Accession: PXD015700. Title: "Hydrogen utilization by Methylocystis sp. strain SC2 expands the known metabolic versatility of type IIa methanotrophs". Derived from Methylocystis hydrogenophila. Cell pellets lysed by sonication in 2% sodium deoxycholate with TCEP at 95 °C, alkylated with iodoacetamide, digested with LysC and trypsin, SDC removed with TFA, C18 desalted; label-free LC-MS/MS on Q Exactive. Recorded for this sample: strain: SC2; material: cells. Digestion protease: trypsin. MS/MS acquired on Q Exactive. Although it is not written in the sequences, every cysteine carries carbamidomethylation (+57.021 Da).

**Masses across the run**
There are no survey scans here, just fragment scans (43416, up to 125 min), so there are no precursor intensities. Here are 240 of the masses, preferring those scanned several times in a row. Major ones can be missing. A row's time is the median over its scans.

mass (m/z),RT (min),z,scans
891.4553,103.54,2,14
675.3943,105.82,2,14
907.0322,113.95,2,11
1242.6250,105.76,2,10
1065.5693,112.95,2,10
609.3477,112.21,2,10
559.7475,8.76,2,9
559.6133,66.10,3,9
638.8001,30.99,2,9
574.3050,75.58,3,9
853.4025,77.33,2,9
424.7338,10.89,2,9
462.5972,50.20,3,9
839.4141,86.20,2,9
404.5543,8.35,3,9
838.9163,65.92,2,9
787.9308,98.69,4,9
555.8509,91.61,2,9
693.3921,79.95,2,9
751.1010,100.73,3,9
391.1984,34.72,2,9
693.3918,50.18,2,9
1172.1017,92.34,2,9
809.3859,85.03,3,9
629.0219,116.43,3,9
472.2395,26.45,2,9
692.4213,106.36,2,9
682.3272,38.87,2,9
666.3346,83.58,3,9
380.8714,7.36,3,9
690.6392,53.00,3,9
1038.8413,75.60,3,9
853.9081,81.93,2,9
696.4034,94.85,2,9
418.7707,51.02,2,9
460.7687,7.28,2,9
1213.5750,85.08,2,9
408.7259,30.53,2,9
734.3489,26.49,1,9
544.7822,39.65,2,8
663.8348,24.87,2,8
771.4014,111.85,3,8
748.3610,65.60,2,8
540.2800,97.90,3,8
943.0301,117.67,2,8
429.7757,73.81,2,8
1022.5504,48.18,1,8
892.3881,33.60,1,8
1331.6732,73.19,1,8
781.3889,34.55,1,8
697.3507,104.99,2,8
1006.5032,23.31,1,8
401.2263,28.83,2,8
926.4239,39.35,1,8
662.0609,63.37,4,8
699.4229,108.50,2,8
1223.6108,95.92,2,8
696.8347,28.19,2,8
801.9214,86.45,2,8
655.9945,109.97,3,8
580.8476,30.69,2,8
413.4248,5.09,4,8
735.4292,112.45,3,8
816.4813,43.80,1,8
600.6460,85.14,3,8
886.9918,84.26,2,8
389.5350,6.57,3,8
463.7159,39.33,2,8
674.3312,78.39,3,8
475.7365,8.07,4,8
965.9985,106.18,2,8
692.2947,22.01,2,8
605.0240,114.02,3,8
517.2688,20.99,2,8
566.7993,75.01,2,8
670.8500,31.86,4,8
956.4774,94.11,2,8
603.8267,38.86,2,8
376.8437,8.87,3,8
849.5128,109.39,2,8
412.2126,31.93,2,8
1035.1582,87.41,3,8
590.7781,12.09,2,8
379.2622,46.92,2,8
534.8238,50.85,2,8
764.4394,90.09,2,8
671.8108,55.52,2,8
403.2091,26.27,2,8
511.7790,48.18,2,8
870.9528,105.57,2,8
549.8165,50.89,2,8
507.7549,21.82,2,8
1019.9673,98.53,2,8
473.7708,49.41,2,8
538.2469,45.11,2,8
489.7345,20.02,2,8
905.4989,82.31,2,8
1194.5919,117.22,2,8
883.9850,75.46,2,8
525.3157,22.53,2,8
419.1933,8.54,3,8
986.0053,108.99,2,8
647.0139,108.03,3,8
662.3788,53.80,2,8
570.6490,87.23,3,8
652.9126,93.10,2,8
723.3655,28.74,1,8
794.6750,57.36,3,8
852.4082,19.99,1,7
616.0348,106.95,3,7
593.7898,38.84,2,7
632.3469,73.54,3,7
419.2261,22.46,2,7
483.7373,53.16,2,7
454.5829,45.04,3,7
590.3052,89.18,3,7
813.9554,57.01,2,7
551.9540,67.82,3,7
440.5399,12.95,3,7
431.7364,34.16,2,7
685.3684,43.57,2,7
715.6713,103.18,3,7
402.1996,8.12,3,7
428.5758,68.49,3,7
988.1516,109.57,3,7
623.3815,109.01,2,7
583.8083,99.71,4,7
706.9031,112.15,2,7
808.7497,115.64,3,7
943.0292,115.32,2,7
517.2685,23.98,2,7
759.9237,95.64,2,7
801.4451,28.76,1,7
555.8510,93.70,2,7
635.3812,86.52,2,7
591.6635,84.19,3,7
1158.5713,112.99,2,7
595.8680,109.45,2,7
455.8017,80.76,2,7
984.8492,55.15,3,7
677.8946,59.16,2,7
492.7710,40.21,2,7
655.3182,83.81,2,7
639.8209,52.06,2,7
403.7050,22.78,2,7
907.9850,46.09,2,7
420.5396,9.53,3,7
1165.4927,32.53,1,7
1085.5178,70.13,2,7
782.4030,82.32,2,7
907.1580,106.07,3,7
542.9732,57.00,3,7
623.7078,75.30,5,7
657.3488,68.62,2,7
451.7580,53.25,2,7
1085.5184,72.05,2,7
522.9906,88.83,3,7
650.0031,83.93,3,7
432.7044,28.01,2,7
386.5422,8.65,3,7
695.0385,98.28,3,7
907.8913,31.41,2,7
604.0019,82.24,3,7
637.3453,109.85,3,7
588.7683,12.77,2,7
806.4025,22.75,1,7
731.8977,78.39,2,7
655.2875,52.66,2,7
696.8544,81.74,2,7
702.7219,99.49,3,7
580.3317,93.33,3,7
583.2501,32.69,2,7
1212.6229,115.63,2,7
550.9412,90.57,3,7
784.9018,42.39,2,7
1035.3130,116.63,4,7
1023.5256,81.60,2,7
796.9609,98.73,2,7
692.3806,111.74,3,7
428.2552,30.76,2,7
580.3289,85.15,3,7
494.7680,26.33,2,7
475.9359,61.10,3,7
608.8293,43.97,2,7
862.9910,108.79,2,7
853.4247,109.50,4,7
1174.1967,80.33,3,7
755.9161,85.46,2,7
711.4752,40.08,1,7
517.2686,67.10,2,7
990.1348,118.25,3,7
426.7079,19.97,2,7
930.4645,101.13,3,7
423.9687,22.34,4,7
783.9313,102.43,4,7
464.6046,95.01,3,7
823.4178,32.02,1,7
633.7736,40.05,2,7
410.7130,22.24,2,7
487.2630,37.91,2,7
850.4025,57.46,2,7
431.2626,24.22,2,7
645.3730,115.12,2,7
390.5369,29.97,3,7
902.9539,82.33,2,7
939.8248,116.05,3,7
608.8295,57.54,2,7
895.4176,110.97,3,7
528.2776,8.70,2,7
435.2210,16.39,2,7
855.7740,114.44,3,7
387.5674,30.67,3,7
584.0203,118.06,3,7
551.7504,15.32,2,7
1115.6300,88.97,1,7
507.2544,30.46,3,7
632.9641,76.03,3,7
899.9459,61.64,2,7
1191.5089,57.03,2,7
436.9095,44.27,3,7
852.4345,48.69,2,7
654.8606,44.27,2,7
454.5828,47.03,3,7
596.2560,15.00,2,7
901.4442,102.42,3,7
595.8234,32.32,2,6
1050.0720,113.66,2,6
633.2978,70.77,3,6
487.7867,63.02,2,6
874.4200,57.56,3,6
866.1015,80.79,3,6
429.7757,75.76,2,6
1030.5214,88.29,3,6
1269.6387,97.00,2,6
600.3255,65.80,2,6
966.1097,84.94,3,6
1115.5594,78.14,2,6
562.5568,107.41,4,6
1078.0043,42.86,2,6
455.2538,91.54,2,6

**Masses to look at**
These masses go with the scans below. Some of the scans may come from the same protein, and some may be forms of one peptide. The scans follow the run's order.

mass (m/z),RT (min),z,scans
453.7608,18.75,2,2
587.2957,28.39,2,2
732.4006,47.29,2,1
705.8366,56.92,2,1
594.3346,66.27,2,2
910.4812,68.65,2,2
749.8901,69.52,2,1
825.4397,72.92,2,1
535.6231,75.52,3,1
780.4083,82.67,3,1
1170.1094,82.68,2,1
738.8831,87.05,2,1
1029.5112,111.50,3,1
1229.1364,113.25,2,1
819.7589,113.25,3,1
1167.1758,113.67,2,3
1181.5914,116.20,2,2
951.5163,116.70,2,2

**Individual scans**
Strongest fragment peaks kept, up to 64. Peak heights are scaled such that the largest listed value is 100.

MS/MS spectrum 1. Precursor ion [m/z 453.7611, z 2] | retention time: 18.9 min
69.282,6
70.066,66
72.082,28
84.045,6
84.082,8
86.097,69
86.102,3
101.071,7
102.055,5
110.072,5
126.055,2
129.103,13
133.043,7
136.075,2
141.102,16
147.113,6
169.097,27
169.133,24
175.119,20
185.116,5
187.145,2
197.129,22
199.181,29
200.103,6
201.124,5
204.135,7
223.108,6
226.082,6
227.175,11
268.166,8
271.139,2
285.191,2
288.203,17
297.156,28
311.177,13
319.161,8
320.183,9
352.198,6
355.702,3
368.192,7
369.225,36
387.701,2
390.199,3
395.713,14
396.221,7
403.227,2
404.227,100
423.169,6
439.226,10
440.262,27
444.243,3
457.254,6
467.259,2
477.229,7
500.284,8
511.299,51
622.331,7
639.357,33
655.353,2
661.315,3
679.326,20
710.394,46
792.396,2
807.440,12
What it could be:
- VPAQAAPPR: 99%
Fragment annotation:
- 404.227: y8++
- 70.066: imm. P
- 511.299: y5
- 710.394: y7
- 369.225: y3
- 639.357: y6
- 72.082: imm. V
- 297.156: internal-PAQ
- 169.097: internal-PA
- 440.262: y4
- 169.133: a2
- 197.129: b2
- 175.119: y1
- 141.102: internal-PA-CO
- 395.713: y8-NH3++
- 807.440: y8
- 320.183: y6++
- 268.166: b3
- 368.192: internal-PAQA
- 101.071: imm. Q
- 396.221: b4
- 622.331: y6-NH3
- 352.198: y3-NH3
- 200.103: internal-AQ
- 84.045: imm. Q-NH3
- 355.702: y7++
- 271.139: internal-AQA
- 467.259: b5
Further peaks fit a co-eluting peptide: ILTTSADGK, charge 2, m/z 453.25; its peaks: y1 147.113, y2 204.135, b2 227.175, y3 319.161, y4 390.199, y5 477.229, y7 679.326

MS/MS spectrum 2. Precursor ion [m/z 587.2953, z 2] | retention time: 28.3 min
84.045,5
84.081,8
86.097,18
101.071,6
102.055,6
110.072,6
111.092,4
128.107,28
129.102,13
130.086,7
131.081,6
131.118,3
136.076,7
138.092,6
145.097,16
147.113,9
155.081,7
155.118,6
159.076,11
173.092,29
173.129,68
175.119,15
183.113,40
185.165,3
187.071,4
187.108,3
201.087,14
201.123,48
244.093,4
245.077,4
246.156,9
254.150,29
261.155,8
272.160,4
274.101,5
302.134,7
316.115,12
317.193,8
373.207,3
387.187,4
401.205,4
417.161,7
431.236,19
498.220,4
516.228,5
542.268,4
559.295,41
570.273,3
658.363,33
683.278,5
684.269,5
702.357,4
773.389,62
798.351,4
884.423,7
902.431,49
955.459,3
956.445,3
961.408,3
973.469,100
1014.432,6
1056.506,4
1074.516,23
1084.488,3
What it could be:
- VTAEDVQNAAR: 99%
Fragment annotation:
- 973.469: y9
- 173.129: a2
- 773.389: y7
- 902.431: y8
- 201.123: b2
- 559.295: y5
- 183.113: b2-H2O
- 658.363: y6
- 173.092: internal-TA
- 254.150: b3-H2O
- 1074.516: y10
- 431.236: y4
- 145.097: internal-TA-CO
- 175.119: y1
- 201.087: internal-AE
- 316.115: internal-AED
- 246.156: y2
- 317.193: y3
- 884.423: y8-H2O
- 302.134: internal-TAE
- 417.161: internal-TAED
- 155.081: internal-TA-H2O
- 102.055: imm. E
- 101.071: imm. Q
- 516.228: b5
- 84.045: imm. E-H2O
- 498.220: b5-H2O
- 542.268: y5-NH3
- 1056.506: y10-H2O
- 245.077: internal-ED
- 401.205: b4
- 272.160: b3
- 956.445: y9-NH3
- 373.207: a4
- 955.459: y9-H2O

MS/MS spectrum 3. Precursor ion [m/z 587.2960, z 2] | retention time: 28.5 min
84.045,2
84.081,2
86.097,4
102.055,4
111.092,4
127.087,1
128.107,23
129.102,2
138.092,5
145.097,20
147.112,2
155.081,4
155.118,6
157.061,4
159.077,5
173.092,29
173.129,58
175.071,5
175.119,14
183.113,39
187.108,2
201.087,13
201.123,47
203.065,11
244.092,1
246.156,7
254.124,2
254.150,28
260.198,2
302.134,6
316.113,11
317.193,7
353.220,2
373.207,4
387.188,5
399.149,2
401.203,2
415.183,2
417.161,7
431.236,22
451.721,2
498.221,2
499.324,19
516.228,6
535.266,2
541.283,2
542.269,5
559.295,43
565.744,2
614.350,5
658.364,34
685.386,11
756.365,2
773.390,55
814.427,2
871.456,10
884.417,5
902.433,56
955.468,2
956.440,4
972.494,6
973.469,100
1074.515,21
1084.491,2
Same precursor as scan 2 and at about the same time. The peaks in common include scan 2's y3, y4, y5, y6, y7, y8, y9 and y10.
What it could be:
- VTAEDVQNAAR: 99%
Fragment annotation:
- 973.469: y9
- 173.129: a2
- 902.433: y8
- 773.390: y7
- 201.123: b2
- 559.295: y5
- 183.113: b2-H2O
- 658.364: y6
- 173.092: internal-TA
- 254.150: b3-H2O
- 431.236: y4
- 1074.515: y10
- 145.097: internal-TA-CO
- 175.119: y1
- 201.087: internal-AE
- 316.113: internal-AED
- 246.156: y2
- 317.193: y3
- 417.161: internal-TAED
- 302.134: internal-TAE
- 516.228: b5
- 884.417: y8-H2O
- 542.269: y5-NH3
- 102.055: imm. E
- 373.207: a4
- 155.081: internal-TA-H2O
- 956.440: y9-NH3
- 498.221: b5-H2O
- 756.365: y7-NH3
- 401.203: b4
- 84.045: imm. E-H2O
- 451.721: y8++
- 415.183: internal-AEDV
- 955.468: y9-H2O

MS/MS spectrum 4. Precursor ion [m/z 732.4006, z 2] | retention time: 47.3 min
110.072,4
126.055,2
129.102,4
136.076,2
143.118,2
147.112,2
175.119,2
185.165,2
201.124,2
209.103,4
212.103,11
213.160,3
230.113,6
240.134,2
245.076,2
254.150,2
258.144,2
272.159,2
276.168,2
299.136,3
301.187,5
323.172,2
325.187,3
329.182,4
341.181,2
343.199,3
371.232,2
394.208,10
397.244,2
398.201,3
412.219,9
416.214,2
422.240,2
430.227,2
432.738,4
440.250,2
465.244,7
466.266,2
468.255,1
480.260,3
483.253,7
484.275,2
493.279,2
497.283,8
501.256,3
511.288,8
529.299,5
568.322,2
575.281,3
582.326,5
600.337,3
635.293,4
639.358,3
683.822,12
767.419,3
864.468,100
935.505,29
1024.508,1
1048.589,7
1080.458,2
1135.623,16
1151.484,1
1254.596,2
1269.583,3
What it could be:
- ASAVSLAPGAAAPGPAR: 99%
Fragment annotation:
- 864.468: y10
- 935.505: y11
- 1135.623: y13
- 212.103: b3-H2O
- 497.283: y5
- 511.288: b6-H2O
- 1048.589: y12
- 465.244: internal-PGAAAP
- 230.113: b3
- 529.299: b6
- 301.187: a4
- 582.326: b7-H2O
- 432.738: y10++
- 329.182: b4
- 639.358: y7
- 767.419: y9
- 600.337: b7
- 480.260: y5-NH3
- 398.201: b5-H2O
- 568.322: y6
- 272.159: internal-SLA
- 416.214: b5
- 175.119: y1
- 258.144: internal-SAV
- 323.172: internal-APGP
- 254.150: internal-SLA-H2O
- 240.134: internal-AAP
- 201.124: internal-SL
- 371.232: internal-AVSL
- 468.255: y11++

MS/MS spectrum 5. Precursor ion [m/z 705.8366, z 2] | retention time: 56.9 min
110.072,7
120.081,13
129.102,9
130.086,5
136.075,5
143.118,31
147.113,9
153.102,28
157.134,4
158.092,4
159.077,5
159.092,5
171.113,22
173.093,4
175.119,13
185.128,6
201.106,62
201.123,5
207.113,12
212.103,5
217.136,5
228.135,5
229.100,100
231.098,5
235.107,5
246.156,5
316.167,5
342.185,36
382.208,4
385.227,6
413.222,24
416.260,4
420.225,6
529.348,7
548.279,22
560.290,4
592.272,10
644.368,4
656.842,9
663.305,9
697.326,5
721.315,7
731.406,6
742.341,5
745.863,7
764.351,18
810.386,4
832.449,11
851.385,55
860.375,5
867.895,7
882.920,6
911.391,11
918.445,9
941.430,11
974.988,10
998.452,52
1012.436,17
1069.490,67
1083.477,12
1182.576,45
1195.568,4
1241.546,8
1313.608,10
What it could be:
- PMIAFSTDSSAAGR: 99%
Fragment annotation:
- 229.100: b2
- 1069.490: y11
- 201.106: a2
- 851.385: y9
- 998.452: y10
- 1182.576: y12
- 342.185: b3
- 413.222: b4
- 548.279: y6
- 764.351: y8
- 120.081: imm. F
- 175.119: y1
- 207.113: internal-FS-CO
- 1313.608: y13
- 663.305: y7
- 185.128: internal-IA
- 385.227: a4
- 235.107: internal-FS
- 159.077: internal-SA
- 697.326: prec-NH3++
- 316.167: internal-MIA
- 158.092: y1-NH3
- 157.134: internal-IA-CO
- 560.290: b5

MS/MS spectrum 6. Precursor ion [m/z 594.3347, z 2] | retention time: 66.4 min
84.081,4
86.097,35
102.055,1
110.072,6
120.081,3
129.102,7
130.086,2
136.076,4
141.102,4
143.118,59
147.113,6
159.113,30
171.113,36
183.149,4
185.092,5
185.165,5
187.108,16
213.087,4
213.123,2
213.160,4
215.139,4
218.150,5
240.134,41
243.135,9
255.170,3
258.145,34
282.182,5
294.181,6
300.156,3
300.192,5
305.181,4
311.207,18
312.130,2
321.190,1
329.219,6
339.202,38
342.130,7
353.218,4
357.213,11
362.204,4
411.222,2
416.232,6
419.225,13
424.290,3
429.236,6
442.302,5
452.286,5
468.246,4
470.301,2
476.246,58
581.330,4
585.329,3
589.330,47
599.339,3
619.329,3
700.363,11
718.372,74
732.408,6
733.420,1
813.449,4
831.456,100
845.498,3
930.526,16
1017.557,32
What it could be:
- GLSVLEIGGGSAK: 99%
Fragment annotation:
- 831.456: y9
- 718.372: y8
- 143.118: a2
- 476.246: y6
- 589.330: y7
- 240.134: b3-H2O
- 339.202: b4-H2O
- 171.113: b2
- 86.097: imm. L/I
- 258.145: b3
- 1017.557: y11
- 159.113: internal-SV-CO
- 187.108: internal-SV
- 930.526: y10
- 419.225: y5
- 357.213: b4
- 700.363: y8-H2O
- 243.135: internal-LE
- 129.102: y1-H2O
- 147.113: y1
- 329.219: a4
- 416.232: y9++
- 429.236: internal-SVLE
- 452.286: b5-H2O
- 185.165: internal-VL-CO
- 282.182: internal-LSV-H2O
- 218.150: y2
- 300.192: internal-LSV
- 442.302: a5
- 215.139: internal-LE-CO
- 305.181: y3
- 213.160: internal-VL
- 84.081: imm. K-NH3
- 362.204: y4
- 581.330: b6-H2O
- 813.449: y9-H2O
- 300.156: internal-EIG
- 585.329: prec-H2O++
- 599.339: b6
- 470.301: b5
- 130.086: y1-NH3
- 102.055: imm. E

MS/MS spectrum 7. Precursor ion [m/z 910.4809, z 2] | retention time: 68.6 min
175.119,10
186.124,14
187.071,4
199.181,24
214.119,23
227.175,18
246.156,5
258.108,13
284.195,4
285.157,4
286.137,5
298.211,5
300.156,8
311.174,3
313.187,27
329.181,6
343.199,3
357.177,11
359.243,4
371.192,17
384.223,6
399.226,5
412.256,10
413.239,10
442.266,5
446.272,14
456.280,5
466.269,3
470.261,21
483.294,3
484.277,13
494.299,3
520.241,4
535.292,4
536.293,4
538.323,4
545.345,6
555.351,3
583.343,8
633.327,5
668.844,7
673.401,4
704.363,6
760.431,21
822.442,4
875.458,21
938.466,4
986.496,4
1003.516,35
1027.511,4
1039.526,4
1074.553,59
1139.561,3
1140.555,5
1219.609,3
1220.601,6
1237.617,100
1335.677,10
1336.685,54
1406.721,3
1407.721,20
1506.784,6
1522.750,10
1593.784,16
What it could be: none found

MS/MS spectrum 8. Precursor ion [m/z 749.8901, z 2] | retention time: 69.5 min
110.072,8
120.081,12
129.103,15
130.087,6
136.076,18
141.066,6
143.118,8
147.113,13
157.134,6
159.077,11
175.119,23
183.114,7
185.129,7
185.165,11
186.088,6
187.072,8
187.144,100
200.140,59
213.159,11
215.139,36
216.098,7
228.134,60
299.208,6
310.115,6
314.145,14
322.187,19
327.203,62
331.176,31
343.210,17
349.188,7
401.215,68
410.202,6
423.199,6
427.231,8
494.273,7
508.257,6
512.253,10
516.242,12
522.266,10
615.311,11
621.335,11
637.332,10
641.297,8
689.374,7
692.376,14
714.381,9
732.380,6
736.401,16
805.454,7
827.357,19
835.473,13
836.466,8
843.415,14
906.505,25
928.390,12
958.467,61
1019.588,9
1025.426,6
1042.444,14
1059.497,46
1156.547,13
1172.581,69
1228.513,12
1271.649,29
What it could be:
- NLVLTDEVVDPER: 99%
Fragment annotation:
- 1172.581: y10
- 401.215: y3
- 327.203: b3
- 228.134: b2
- 200.140: a2
- 1059.497: y9
- 1271.649: y11
- 175.119: y1
- 843.415: y7
- 516.242: y4
- 615.311: y5
- 714.381: y6
- 299.208: a3

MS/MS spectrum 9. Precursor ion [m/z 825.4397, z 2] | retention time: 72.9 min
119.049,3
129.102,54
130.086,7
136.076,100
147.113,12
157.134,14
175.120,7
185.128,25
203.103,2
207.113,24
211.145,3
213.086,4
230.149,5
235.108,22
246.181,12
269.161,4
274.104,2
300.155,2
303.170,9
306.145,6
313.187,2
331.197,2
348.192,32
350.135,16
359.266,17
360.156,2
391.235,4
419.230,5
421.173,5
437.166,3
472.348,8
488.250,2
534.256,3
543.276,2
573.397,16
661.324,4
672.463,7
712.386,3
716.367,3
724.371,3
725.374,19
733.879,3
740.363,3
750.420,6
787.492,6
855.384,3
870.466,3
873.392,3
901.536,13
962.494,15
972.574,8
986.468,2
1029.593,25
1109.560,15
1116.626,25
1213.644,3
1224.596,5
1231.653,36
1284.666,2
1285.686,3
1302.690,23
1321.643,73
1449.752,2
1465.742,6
What it could be:
- LAYADSGANDVTILVK: 99%
Fragment annotation:
- 136.076: imm. Y
- 129.102: y1-H2O
- 1231.653: y12
- 348.192: b3
- 185.128: b2
- 1029.593: y10
- 1116.626: y11
- 207.113: internal-AY-CO
- 1302.690: y13
- 235.108: internal-AY
- 359.266: y3
- 350.135: internal-YAD
- 573.397: y5
- 157.134: a2
- 901.536: y8
- 147.113: y1
- 246.181: y2
- 972.574: y9
- 472.348: y4
- 130.086: y1-NH3
- 672.463: y6
- 787.492: y7
- 306.145: internal-AYA
- 1465.742: y14
- 419.230: b4
- 421.173: internal-AYAD
- 391.235: a4
- 437.166: internal-YADS
- 534.256: b5
- 1213.644: y12-H2O
- 724.371: y14-H2O++
- 274.104: internal-ADS

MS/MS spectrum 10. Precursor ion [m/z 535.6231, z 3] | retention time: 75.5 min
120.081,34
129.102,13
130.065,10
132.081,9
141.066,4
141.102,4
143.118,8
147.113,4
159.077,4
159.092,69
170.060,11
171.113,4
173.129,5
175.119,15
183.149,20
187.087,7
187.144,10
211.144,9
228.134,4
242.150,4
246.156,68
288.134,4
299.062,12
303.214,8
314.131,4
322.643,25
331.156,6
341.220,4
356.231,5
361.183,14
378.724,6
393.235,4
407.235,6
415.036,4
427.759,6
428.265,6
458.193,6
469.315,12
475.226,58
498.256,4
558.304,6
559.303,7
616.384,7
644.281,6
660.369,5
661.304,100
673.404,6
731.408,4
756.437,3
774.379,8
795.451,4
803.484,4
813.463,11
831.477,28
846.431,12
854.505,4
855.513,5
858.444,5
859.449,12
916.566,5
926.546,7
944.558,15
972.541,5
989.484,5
What it could be:
- KVQIFGTGLWNDAR: 99%
Fragment annotation:
- 661.304: y5
- 159.092: imm. W
- 246.156: y2
- 475.226: y4
- 120.081: imm. F
- 831.477: b8
- 322.643: y5-NH3++
- 944.558: b9
- 175.119: y1
- 361.183: y3
- 469.315: b4
- 813.463: b8-H2O
- 211.144: b2-NH3
- 774.379: y6
- 143.118: internal-GL-CO
- 616.384: b5
- 926.546: b9-H2O
- 644.281: y5-NH3
- 458.193: y4-NH3
- 673.404: b6
- 378.724: b7-H2O++
- 331.156: y5++
- 407.235: b8-H2O++
- 916.566: a9
- 356.231: b3
- 989.484: y9
- 171.113: internal-GL
- 228.134: internal-VQ
- 341.220: internal-VQI
- 159.077: internal-GT
- 242.150: internal-QI
- 141.066: internal-GT-H2O
- 756.437: b7-H2O

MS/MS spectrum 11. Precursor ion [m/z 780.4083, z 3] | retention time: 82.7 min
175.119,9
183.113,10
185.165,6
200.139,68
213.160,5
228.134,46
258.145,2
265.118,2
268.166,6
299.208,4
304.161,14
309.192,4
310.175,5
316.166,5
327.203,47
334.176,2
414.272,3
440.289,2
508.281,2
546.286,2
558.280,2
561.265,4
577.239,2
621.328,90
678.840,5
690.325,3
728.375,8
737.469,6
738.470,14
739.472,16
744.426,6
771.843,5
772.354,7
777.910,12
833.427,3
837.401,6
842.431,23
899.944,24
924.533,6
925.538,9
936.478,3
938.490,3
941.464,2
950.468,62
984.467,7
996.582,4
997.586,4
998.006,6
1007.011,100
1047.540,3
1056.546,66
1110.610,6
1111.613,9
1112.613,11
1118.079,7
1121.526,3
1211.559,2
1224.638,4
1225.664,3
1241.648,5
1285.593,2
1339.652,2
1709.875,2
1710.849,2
Against scan 8, this peptide measures about 840.44 Da heavier. Shared peaks include scan 8's b2, b3 and y1. Moved by the same mass: that scan's y3 to 1241.648 (y10 here).
What it could be:
- NLVLTDEVVDPERDVVLEER: 99%
Fragment annotation:
- 1007.011: y17++
- 621.328: y10++
- 200.139: a2
- 1056.546: y18++
- 950.468: y16++
- 327.203: b3
- 228.134: b2
- 899.944: y15++
- 842.431: y14++
- 304.161: y2
- 777.910: y13++
- 175.119: y1
- 728.375: y12++
- 998.006: y17-H2O++
- 185.165: internal-LV-CO
- 744.426: y6
- 678.840: y11++
- 1241.648: y10
- 310.175: b3-NH3
- 213.160: internal-LV
- 299.208: a3
- 309.192: b3-H2O
- 1047.540: y18-H2O++
- 833.427: y14-H2O++
- 546.286: y4
- 440.289: b4
- 508.281: y8++
- 941.464: y16-H2O++
- 1339.652: y11-NH3

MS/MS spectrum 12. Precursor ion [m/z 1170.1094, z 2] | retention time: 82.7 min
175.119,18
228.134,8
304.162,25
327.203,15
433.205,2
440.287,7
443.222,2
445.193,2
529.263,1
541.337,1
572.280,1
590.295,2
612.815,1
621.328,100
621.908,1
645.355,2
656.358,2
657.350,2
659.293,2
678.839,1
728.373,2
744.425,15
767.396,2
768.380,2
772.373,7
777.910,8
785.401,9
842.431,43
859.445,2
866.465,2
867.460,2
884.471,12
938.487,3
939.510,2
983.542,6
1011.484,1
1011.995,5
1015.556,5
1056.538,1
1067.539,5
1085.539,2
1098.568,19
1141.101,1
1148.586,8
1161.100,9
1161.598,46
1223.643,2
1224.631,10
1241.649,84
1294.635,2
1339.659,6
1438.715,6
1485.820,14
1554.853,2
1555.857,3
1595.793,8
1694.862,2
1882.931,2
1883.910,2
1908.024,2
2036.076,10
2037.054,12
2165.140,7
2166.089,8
Same neutral mass as scan 11, at another charge and at about the same time. Recurring here: that scan's y6, y10, y10++, y11++, y12++, y13++, y14++ and y18++.
What it could be:
- NLVLTDEVVDPERDVVLEER: 99%
Fragment annotation:
- 621.328: y10++
- 1241.649: y10
- 1161.598: prec-NH3++
- 842.431: y14++
- 304.162: y2
- 1098.568: b10
- 175.119: y1
- 327.203: b3
- 744.425: y6
- 884.471: b8
- 1224.631: y10-NH3
- 1161.100: prec-H2O++
- 785.401: b7
- 1595.793: b14
- 228.134: b2
- 777.910: y13++
- 440.287: b4
- 1438.715: y12-NH3
- 1339.659: y11-NH3
- 983.542: b9
- 1015.556: y8
- 866.465: b8-H2O
- 656.358: b6
- 859.445: y7
- 433.205: y3
- 767.396: b7-H2O
- 1223.643: y10-H2O
- 445.193: internal-TDEV
- 768.380: b7-NH3
- 645.355: y5
- 1694.862: b15
- 728.373: y12++
- 612.815: y10-NH3++
- 529.263: y4-NH3
- 678.839: y11++
- 1056.538: y18++
- 541.337: b5

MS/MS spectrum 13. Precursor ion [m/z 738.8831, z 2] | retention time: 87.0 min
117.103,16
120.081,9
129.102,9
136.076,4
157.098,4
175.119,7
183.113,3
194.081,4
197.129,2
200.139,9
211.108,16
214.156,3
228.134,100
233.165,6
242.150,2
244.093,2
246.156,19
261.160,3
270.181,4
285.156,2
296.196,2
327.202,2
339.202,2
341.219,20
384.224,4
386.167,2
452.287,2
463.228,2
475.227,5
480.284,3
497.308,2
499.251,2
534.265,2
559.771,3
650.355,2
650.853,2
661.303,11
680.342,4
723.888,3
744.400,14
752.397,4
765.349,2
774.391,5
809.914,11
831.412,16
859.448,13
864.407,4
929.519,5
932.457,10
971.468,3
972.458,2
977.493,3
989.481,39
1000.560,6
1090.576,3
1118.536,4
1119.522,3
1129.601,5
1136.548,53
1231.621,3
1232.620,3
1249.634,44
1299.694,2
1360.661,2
Against scan 10, the neutral mass is about 128.10 Da lighter. Shared peaks include that scan's y1, y2, y4, y5, y6 and y9. Shifted by that mass: that scan's b3 to 228.134 (b2 here), b4 to 341.219 (b3 here).
What it could be:
- VQIFGTGLWNDAR: 99%
Fragment annotation:
- 228.134: b2
- 1136.548: y10
- 1249.634: y11
- 989.481: y9
- 341.219: b3
- 246.156: y2
- 211.108: b2-NH3
- 831.412: y7
- 661.303: y5
- 932.457: y8
- 120.081: imm. F
- 200.139: a2
- 175.119: y1
- 233.165: internal-IF-CO
- 774.391: y6
- 475.227: y4
- 680.342: y12-H2O++
- 1118.536: y10-H2O
- 971.468: y9-H2O
- 1232.620: b11 isotope
- 1119.522: y10-NH3
- 1231.621: b11
- 559.771: y10-H2O++
- 214.156: internal-QI-CO
- 261.160: internal-IF
- 242.150: internal-QI
- 1360.661: y12-NH3
- 972.458: y9-NH3

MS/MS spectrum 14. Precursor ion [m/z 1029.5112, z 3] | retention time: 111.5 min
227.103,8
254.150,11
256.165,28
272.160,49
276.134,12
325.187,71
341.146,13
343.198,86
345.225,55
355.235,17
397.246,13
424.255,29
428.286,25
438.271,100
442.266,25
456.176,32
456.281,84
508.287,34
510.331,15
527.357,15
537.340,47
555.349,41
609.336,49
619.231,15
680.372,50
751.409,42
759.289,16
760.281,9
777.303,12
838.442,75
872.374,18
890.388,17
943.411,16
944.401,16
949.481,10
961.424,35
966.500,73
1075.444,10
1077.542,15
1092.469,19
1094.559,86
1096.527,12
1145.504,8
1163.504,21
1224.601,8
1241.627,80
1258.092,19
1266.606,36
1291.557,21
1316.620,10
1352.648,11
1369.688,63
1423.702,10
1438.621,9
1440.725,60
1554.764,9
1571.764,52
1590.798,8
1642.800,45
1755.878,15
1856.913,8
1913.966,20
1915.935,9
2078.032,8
What it could be:
- SIAALVPENDYGTLAMAQFQQSAATYGIR: 99%
Fragment annotation:
- 438.271: b5-H2O
- 343.198: b4
- 1094.559: y10
- 456.281: b5
- 1241.627: y11
- 838.442: y8
- 966.500: y9
- 325.187: b4-H2O
- 1369.688: y12
- 1440.725: y13
- 345.225: y3
- 1571.764: y14
- 680.372: y6
- 272.160: b3
- 609.336: y5
- 537.340: b6-H2O
- 1642.800: y15
- 751.409: y7
- 555.349: b6
- 1266.606: y23++
- 508.287: y4
- 256.165: internal-IAA
- 428.286: a5
- 1913.966: y18
- 1258.092: y23-NH3++
- 355.235: internal-AALV
- 527.357: a6
- 1077.542: y10-NH3
- 1755.878: y16
- 341.146: internal-PEN
- 276.134: internal-QF
- 1096.527: y20++
- 1352.648: y12-NH3
- 254.150: b3-H2O
- 1423.702: y13-NH3
- 949.481: y9-NH3
- 1224.601: y11-NH3
- 227.103: internal-PE

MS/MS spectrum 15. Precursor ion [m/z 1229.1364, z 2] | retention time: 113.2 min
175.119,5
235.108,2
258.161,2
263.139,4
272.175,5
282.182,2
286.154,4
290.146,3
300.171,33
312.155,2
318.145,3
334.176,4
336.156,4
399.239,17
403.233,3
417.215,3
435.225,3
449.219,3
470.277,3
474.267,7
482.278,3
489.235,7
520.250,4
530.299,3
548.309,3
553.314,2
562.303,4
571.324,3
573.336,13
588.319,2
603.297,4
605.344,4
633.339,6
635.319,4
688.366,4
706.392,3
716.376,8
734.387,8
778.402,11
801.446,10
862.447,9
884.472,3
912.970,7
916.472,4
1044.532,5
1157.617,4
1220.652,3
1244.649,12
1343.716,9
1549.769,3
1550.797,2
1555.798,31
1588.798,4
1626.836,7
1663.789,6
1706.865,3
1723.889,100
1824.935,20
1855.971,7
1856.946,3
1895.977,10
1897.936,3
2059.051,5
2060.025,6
What it could be:
- LWVYATPAPDVSLQDLDVAIDR: 99%
Fragment annotation:
- 1723.889: y16
- 300.171: b2
- 1555.798: y14
- 1824.935: y17
- 399.239: b3
- 573.336: y5
- 1244.649: y11
- 778.402: y14++
- 1895.977: y18
- 801.446: y7
- 862.447: y16++
- 1343.716: y12
- 734.387: b6
- 716.376: b6-H2O
- 912.970: y17++
- 474.267: y4
- 1626.836: y15
- 633.339: b5
- 2059.051: y19
- 272.175: a2
- 175.119: y1
- 1044.532: y9
- 916.472: y8
- 688.366: y6
- 334.176: internal-VYA
- 562.303: b4
- 286.154: internal-WV
- 336.156: internal-YAT
- 263.139: internal-VY
- 1157.617: y10
- 605.344: a5
- 449.219: internal-WVY
- 318.145: internal-YAT-H2O
- 290.146: y2
- 403.233: y3
- 706.392: a6
- 884.472: b8-H2O
- 1706.865: y16-NH3
- 435.225: internal-VYAT
- 235.108: internal-YA
- 312.155: internal-PDV
- 258.161: internal-WV-CO

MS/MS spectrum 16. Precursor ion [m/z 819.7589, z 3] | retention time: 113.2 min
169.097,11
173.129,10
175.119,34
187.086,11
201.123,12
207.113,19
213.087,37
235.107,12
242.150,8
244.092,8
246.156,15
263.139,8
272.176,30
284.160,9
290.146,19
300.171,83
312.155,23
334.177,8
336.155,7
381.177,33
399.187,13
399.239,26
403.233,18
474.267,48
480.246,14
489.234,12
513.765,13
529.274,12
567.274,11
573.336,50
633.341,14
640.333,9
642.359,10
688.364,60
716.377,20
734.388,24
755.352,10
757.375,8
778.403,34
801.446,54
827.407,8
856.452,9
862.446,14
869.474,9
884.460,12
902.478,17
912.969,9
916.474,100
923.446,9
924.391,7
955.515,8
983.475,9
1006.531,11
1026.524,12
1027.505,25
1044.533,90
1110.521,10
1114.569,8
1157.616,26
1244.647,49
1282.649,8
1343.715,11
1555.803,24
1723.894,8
The same neutral mass as scan 15, at another charge and at about the same time. Shared peaks include scan 15's y10, y11, y12, y14, y14++, y16, y16++ and y17++.
What it could be:
- LWVYATPAPDVSLQDLDVAIDR: 99%
Fragment annotation:
- 916.474: y8
- 1044.533: y9
- 300.171: b2
- 688.364: y6
- 801.446: y7
- 573.336: y5
- 1244.647: y11
- 474.267: y4
- 213.087: internal-PD
- 778.403: y14++
- 175.119: y1
- 381.177: internal-PAPD
- 272.176: a2
- 399.239: b3
- 1157.616: y10
- 1027.505: y9-NH3
- 1555.803: y14
- 734.388: b6
- 312.155: internal-PDV
- 716.377: b6-H2O
- 290.146: y2
- 207.113: internal-YA-CO
- 403.233: y3
- 902.478: b8
- 480.246: internal-PAPDV
- 633.341: b5
- 862.446: y16++
- 399.187: internal-PDVS
- 513.765: y9-H2O++
- 1026.524: y9-H2O
- 235.107: internal-YA
- 201.123: internal-SL
- 884.460: b8-H2O
- 1343.715: y12
- 567.274: internal-PAPDVS
- 169.097: internal-PA
- 173.129: internal-SL-CO
- 912.969: y17++
- 640.333: internal-PDVSLQ
- 263.139: internal-VY
- 244.092: internal-QD
- 1723.894: y16
- 242.150: internal-LQ
- 1282.649: b12-H2O
- 334.177: internal-VYA
- 336.155: internal-YAT

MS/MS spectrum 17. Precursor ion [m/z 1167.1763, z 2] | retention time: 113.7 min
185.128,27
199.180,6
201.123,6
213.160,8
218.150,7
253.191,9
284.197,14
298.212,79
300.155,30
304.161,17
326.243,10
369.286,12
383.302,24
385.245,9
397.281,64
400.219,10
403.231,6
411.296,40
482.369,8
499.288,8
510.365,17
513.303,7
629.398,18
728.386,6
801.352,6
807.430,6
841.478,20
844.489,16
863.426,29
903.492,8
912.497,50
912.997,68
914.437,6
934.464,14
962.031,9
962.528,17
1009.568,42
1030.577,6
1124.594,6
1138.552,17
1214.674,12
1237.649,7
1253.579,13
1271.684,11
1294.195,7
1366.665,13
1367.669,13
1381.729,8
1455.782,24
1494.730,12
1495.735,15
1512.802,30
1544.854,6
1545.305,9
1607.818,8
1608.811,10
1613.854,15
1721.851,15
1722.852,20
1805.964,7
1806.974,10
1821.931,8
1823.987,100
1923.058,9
What it could be:
- IALIVPLTGPSGPSSVGASLLNAAK: 99%
Fragment annotation:
- 1823.987: y20
- 298.212: b3
- 912.997: y20++ isotope
- 397.281: internal-ALIV
- 912.497: y20++
- 1009.568: y22-H2O++
- 411.296: b4
- 1512.802: y17
- 185.128: b2
- 383.302: a4
- 1455.782: y16
- 629.398: y6
- 510.365: b5
- 962.528: y21++ isotope
- 844.489: y9
- 1613.854: y18
- 1214.674: y13
- 1271.684: y14
- 326.243: internal-LIV
- 1806.974: y20-NH3
- 962.031: y21++
- 385.245: internal-ASLL
- 1923.058: y21
- 499.288: y5-NH3
- 482.369: a5
- 903.492: y20-H2O++
- 213.160: internal-IV
- 1805.964: y20-H2O
- 218.150: y2
- 201.123: y2-NH3
- 807.430: y18++
- 403.231: y4

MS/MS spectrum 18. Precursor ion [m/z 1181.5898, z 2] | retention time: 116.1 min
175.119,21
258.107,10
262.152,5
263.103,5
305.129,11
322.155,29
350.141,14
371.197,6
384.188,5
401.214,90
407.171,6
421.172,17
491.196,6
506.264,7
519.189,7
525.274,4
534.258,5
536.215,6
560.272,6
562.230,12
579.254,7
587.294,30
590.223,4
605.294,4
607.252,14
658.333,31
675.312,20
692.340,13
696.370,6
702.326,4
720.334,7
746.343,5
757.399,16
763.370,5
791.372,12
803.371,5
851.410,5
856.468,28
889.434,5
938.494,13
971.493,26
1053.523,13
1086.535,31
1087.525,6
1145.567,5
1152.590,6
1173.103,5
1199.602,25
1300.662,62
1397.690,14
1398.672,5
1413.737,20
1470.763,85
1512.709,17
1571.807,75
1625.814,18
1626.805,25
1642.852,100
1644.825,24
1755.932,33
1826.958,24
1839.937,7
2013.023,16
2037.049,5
What it could be:
- WYGEALATGLTIDDVVAWPER: 99%
Fragment annotation:
- 1642.852: y15
- 401.214: y3
- 1470.763: y13
- 1571.807: y14
- 1300.662: y11
- 1755.932: y16
- 658.333: y5
- 587.294: y4
- 322.155: a2
- 856.468: y7
- 971.493: y8
- 1626.805: y15-NH3 isotope
- 1199.602: y10
- 1826.958: y17
- 175.119: y1
- 1413.737: y12
- 1625.814: y15-NH3
- 421.172: internal-YGEA
- 2013.023: y19
- 757.399: y6
- 607.252: b5
- 692.340: a6
- 791.372: b7
- 258.107: internal-GEA
- 720.334: b6
- 579.254: a5
- 536.215: b4
- 407.171: b3
- 1145.567: b11-H2O
- 384.188: y3-NH3
- 702.326: b6-H2O

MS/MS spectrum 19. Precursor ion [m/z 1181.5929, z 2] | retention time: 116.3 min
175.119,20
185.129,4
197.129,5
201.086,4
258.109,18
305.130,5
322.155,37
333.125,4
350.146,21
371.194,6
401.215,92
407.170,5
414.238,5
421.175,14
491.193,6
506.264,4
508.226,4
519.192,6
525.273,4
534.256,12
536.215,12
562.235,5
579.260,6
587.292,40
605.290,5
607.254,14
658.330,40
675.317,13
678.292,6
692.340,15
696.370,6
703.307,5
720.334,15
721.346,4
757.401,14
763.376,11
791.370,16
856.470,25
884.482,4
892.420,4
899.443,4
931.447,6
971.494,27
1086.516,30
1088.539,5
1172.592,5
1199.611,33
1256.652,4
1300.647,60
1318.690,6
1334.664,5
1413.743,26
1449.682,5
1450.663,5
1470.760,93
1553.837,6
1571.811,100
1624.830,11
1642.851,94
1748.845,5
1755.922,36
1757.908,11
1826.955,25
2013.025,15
Same precursor as scan 18 and at about the same time. Shared peaks include scan 18's y11, y12, y13, y14, y15, y16, y17 and y19.
What it could be:
- WYGEALATGLTIDDVVAWPER: 99%
Fragment annotation:
- 1571.811: y14
- 1642.851: y15
- 1470.760: y13
- 401.215: y3
- 1300.647: y11
- 658.330: y5
- 587.292: y4
- 322.155: a2
- 1755.922: y16
- 1199.611: y10
- 1086.516: y9
- 971.494: y8
- 1413.743: y12
- 856.470: y7
- 1826.955: y17
- 350.146: b2
- 175.119: y1
- 258.109: internal-GEA
- 791.370: b7
- 720.334: b6
- 2013.025: y19
- 692.340: a6
- 607.254: b5
- 757.401: y6
- 421.175: internal-YGEA
- 536.215: b4
- 763.376: a7
- 1757.908: b17-H2O
- 1624.830: y15-H2O
- 931.447: b9-H2O
- 371.194: internal-GEAL
- 579.260: a5
- 1088.539: y20++
- 407.170: b3
- 1172.592: prec-H2O++
- 892.420: b8
- 201.086: internal-EA
- 185.129: internal-AL

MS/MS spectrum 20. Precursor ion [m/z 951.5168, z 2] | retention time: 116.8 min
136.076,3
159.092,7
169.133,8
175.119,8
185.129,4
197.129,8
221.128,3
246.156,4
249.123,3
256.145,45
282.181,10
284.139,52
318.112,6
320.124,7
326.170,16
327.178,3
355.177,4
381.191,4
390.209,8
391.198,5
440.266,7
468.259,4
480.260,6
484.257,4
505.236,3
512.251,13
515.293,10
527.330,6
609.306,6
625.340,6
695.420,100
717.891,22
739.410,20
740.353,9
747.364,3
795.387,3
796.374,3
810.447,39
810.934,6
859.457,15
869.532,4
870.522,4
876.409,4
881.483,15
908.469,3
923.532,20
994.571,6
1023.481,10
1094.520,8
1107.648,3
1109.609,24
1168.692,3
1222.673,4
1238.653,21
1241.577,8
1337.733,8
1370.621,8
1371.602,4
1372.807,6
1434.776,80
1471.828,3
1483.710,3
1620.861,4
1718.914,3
What it could be:
- LAPWPVEWIDPAPAIAR: 99%
Fragment annotation:
- 695.420: y7
- 1434.776: y13
- 284.139: internal-PW
- 256.145: internal-PW-CO
- 810.447: y8
- 1109.609: y10
- 717.891: y13++
- 1238.653: y11
- 923.532: y9
- 326.170: internal-PVE
- 859.457: y15++
- 512.251: internal-WPVE
- 282.181: b3
- 169.133: internal-PV-CO
- 197.129: internal-PV
- 1337.733: y12
- 175.119: y1
- 440.266: a4
- 159.092: imm. W
- 480.260: internal-PWPV
- 527.330: y5
- 609.306: internal-PWPVE
- 810.934: y14++
- 381.191: internal-PWP
- 468.259: b4
- 185.129: b2
- 246.156: y2
- 1620.861: y14
- 355.177: internal-APW
- 795.387: internal-PWPVEW

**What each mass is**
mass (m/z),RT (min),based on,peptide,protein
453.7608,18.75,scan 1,VPAQAAPPR,Insulinase family protein (A0ABX6EIF4)
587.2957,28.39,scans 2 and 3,VTAEDVQNAAR,Insulinase family protein (A0ABX6EIF4)
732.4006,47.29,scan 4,ASAVSLAPGAAAPGPAR,Insulinase family protein (A0ABX6EIF4)
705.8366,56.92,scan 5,PMIAFSTDSSAAGR,Penicillin-binding protein activator (A0A3G8M4U5)
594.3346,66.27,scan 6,GLSVLEIGGGSAK,Penicillin-binding protein activator (A0A3G8M4U5)
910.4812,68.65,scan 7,unassigned,-
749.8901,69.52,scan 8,NLVLTDEVVDPER,Insulinase family protein (A0ABX6EIF4)
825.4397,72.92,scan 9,LAYADSGANDVTILVK,Penicillin-binding protein activator (A0A3G8M4U5)
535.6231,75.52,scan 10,KVQIFGTGLWNDAR,Penicillin-binding protein activator (A0A3G8M4U5)
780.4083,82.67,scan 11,NLVLTDEVVDPERDVVLEER,Insulinase family protein (A0ABX6EIF4)
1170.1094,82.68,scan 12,NLVLTDEVVDPERDVVLEER,Insulinase family protein (A0ABX6EIF4)
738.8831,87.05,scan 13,VQIFGTGLWNDAR,Penicillin-binding protein activator (A0A3G8M4U5)
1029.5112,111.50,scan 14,SIAALVPENDYGTLAMAQFQQSAATYGIR,Penicillin-binding protein activator (A0A3G8M4U5)
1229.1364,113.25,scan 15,LWVYATPAPDVSLQDLDVAIDR,Insulinase family protein (A0ABX6EIF4)
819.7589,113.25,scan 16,LWVYATPAPDVSLQDLDVAIDR,Insulinase family protein (A0ABX6EIF4)
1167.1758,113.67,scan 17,IALIVPLTGPSGPSSVGASLLNAAK,Penicillin-binding protein activator (A0A3G8M4U5)
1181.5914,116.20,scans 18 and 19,WYGEALATGLTIDDVVAWPER,Insulinase family protein (A0ABX6EIF4)
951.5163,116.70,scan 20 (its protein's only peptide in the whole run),LAPWPVEWIDPAPAIAR,murI (rests on one peptide)

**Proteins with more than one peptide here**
- Scans 1, 2, 3, 4, 8, 11, 12, 15, 16, 18 and 19: 7 peptides of Insulinase family protein (F7D13_11100, A0ABX6EIF4, Methylocystis rosea). These scans cover residues 7-23, 132-151, 233-241, 331-352, 391-411 and 415-425 of its 441 residues.
- Scans 5, 6, 9, 10, 13, 14 and 17: 7 peptides of Penicillin-binding protein activator (EHO51_04030, A0A3G8M4U5, Methylocystis rosea). These scans cover residues 72-112, 158-171, 198-226, 280-293 and 383-395 of its 409 residues.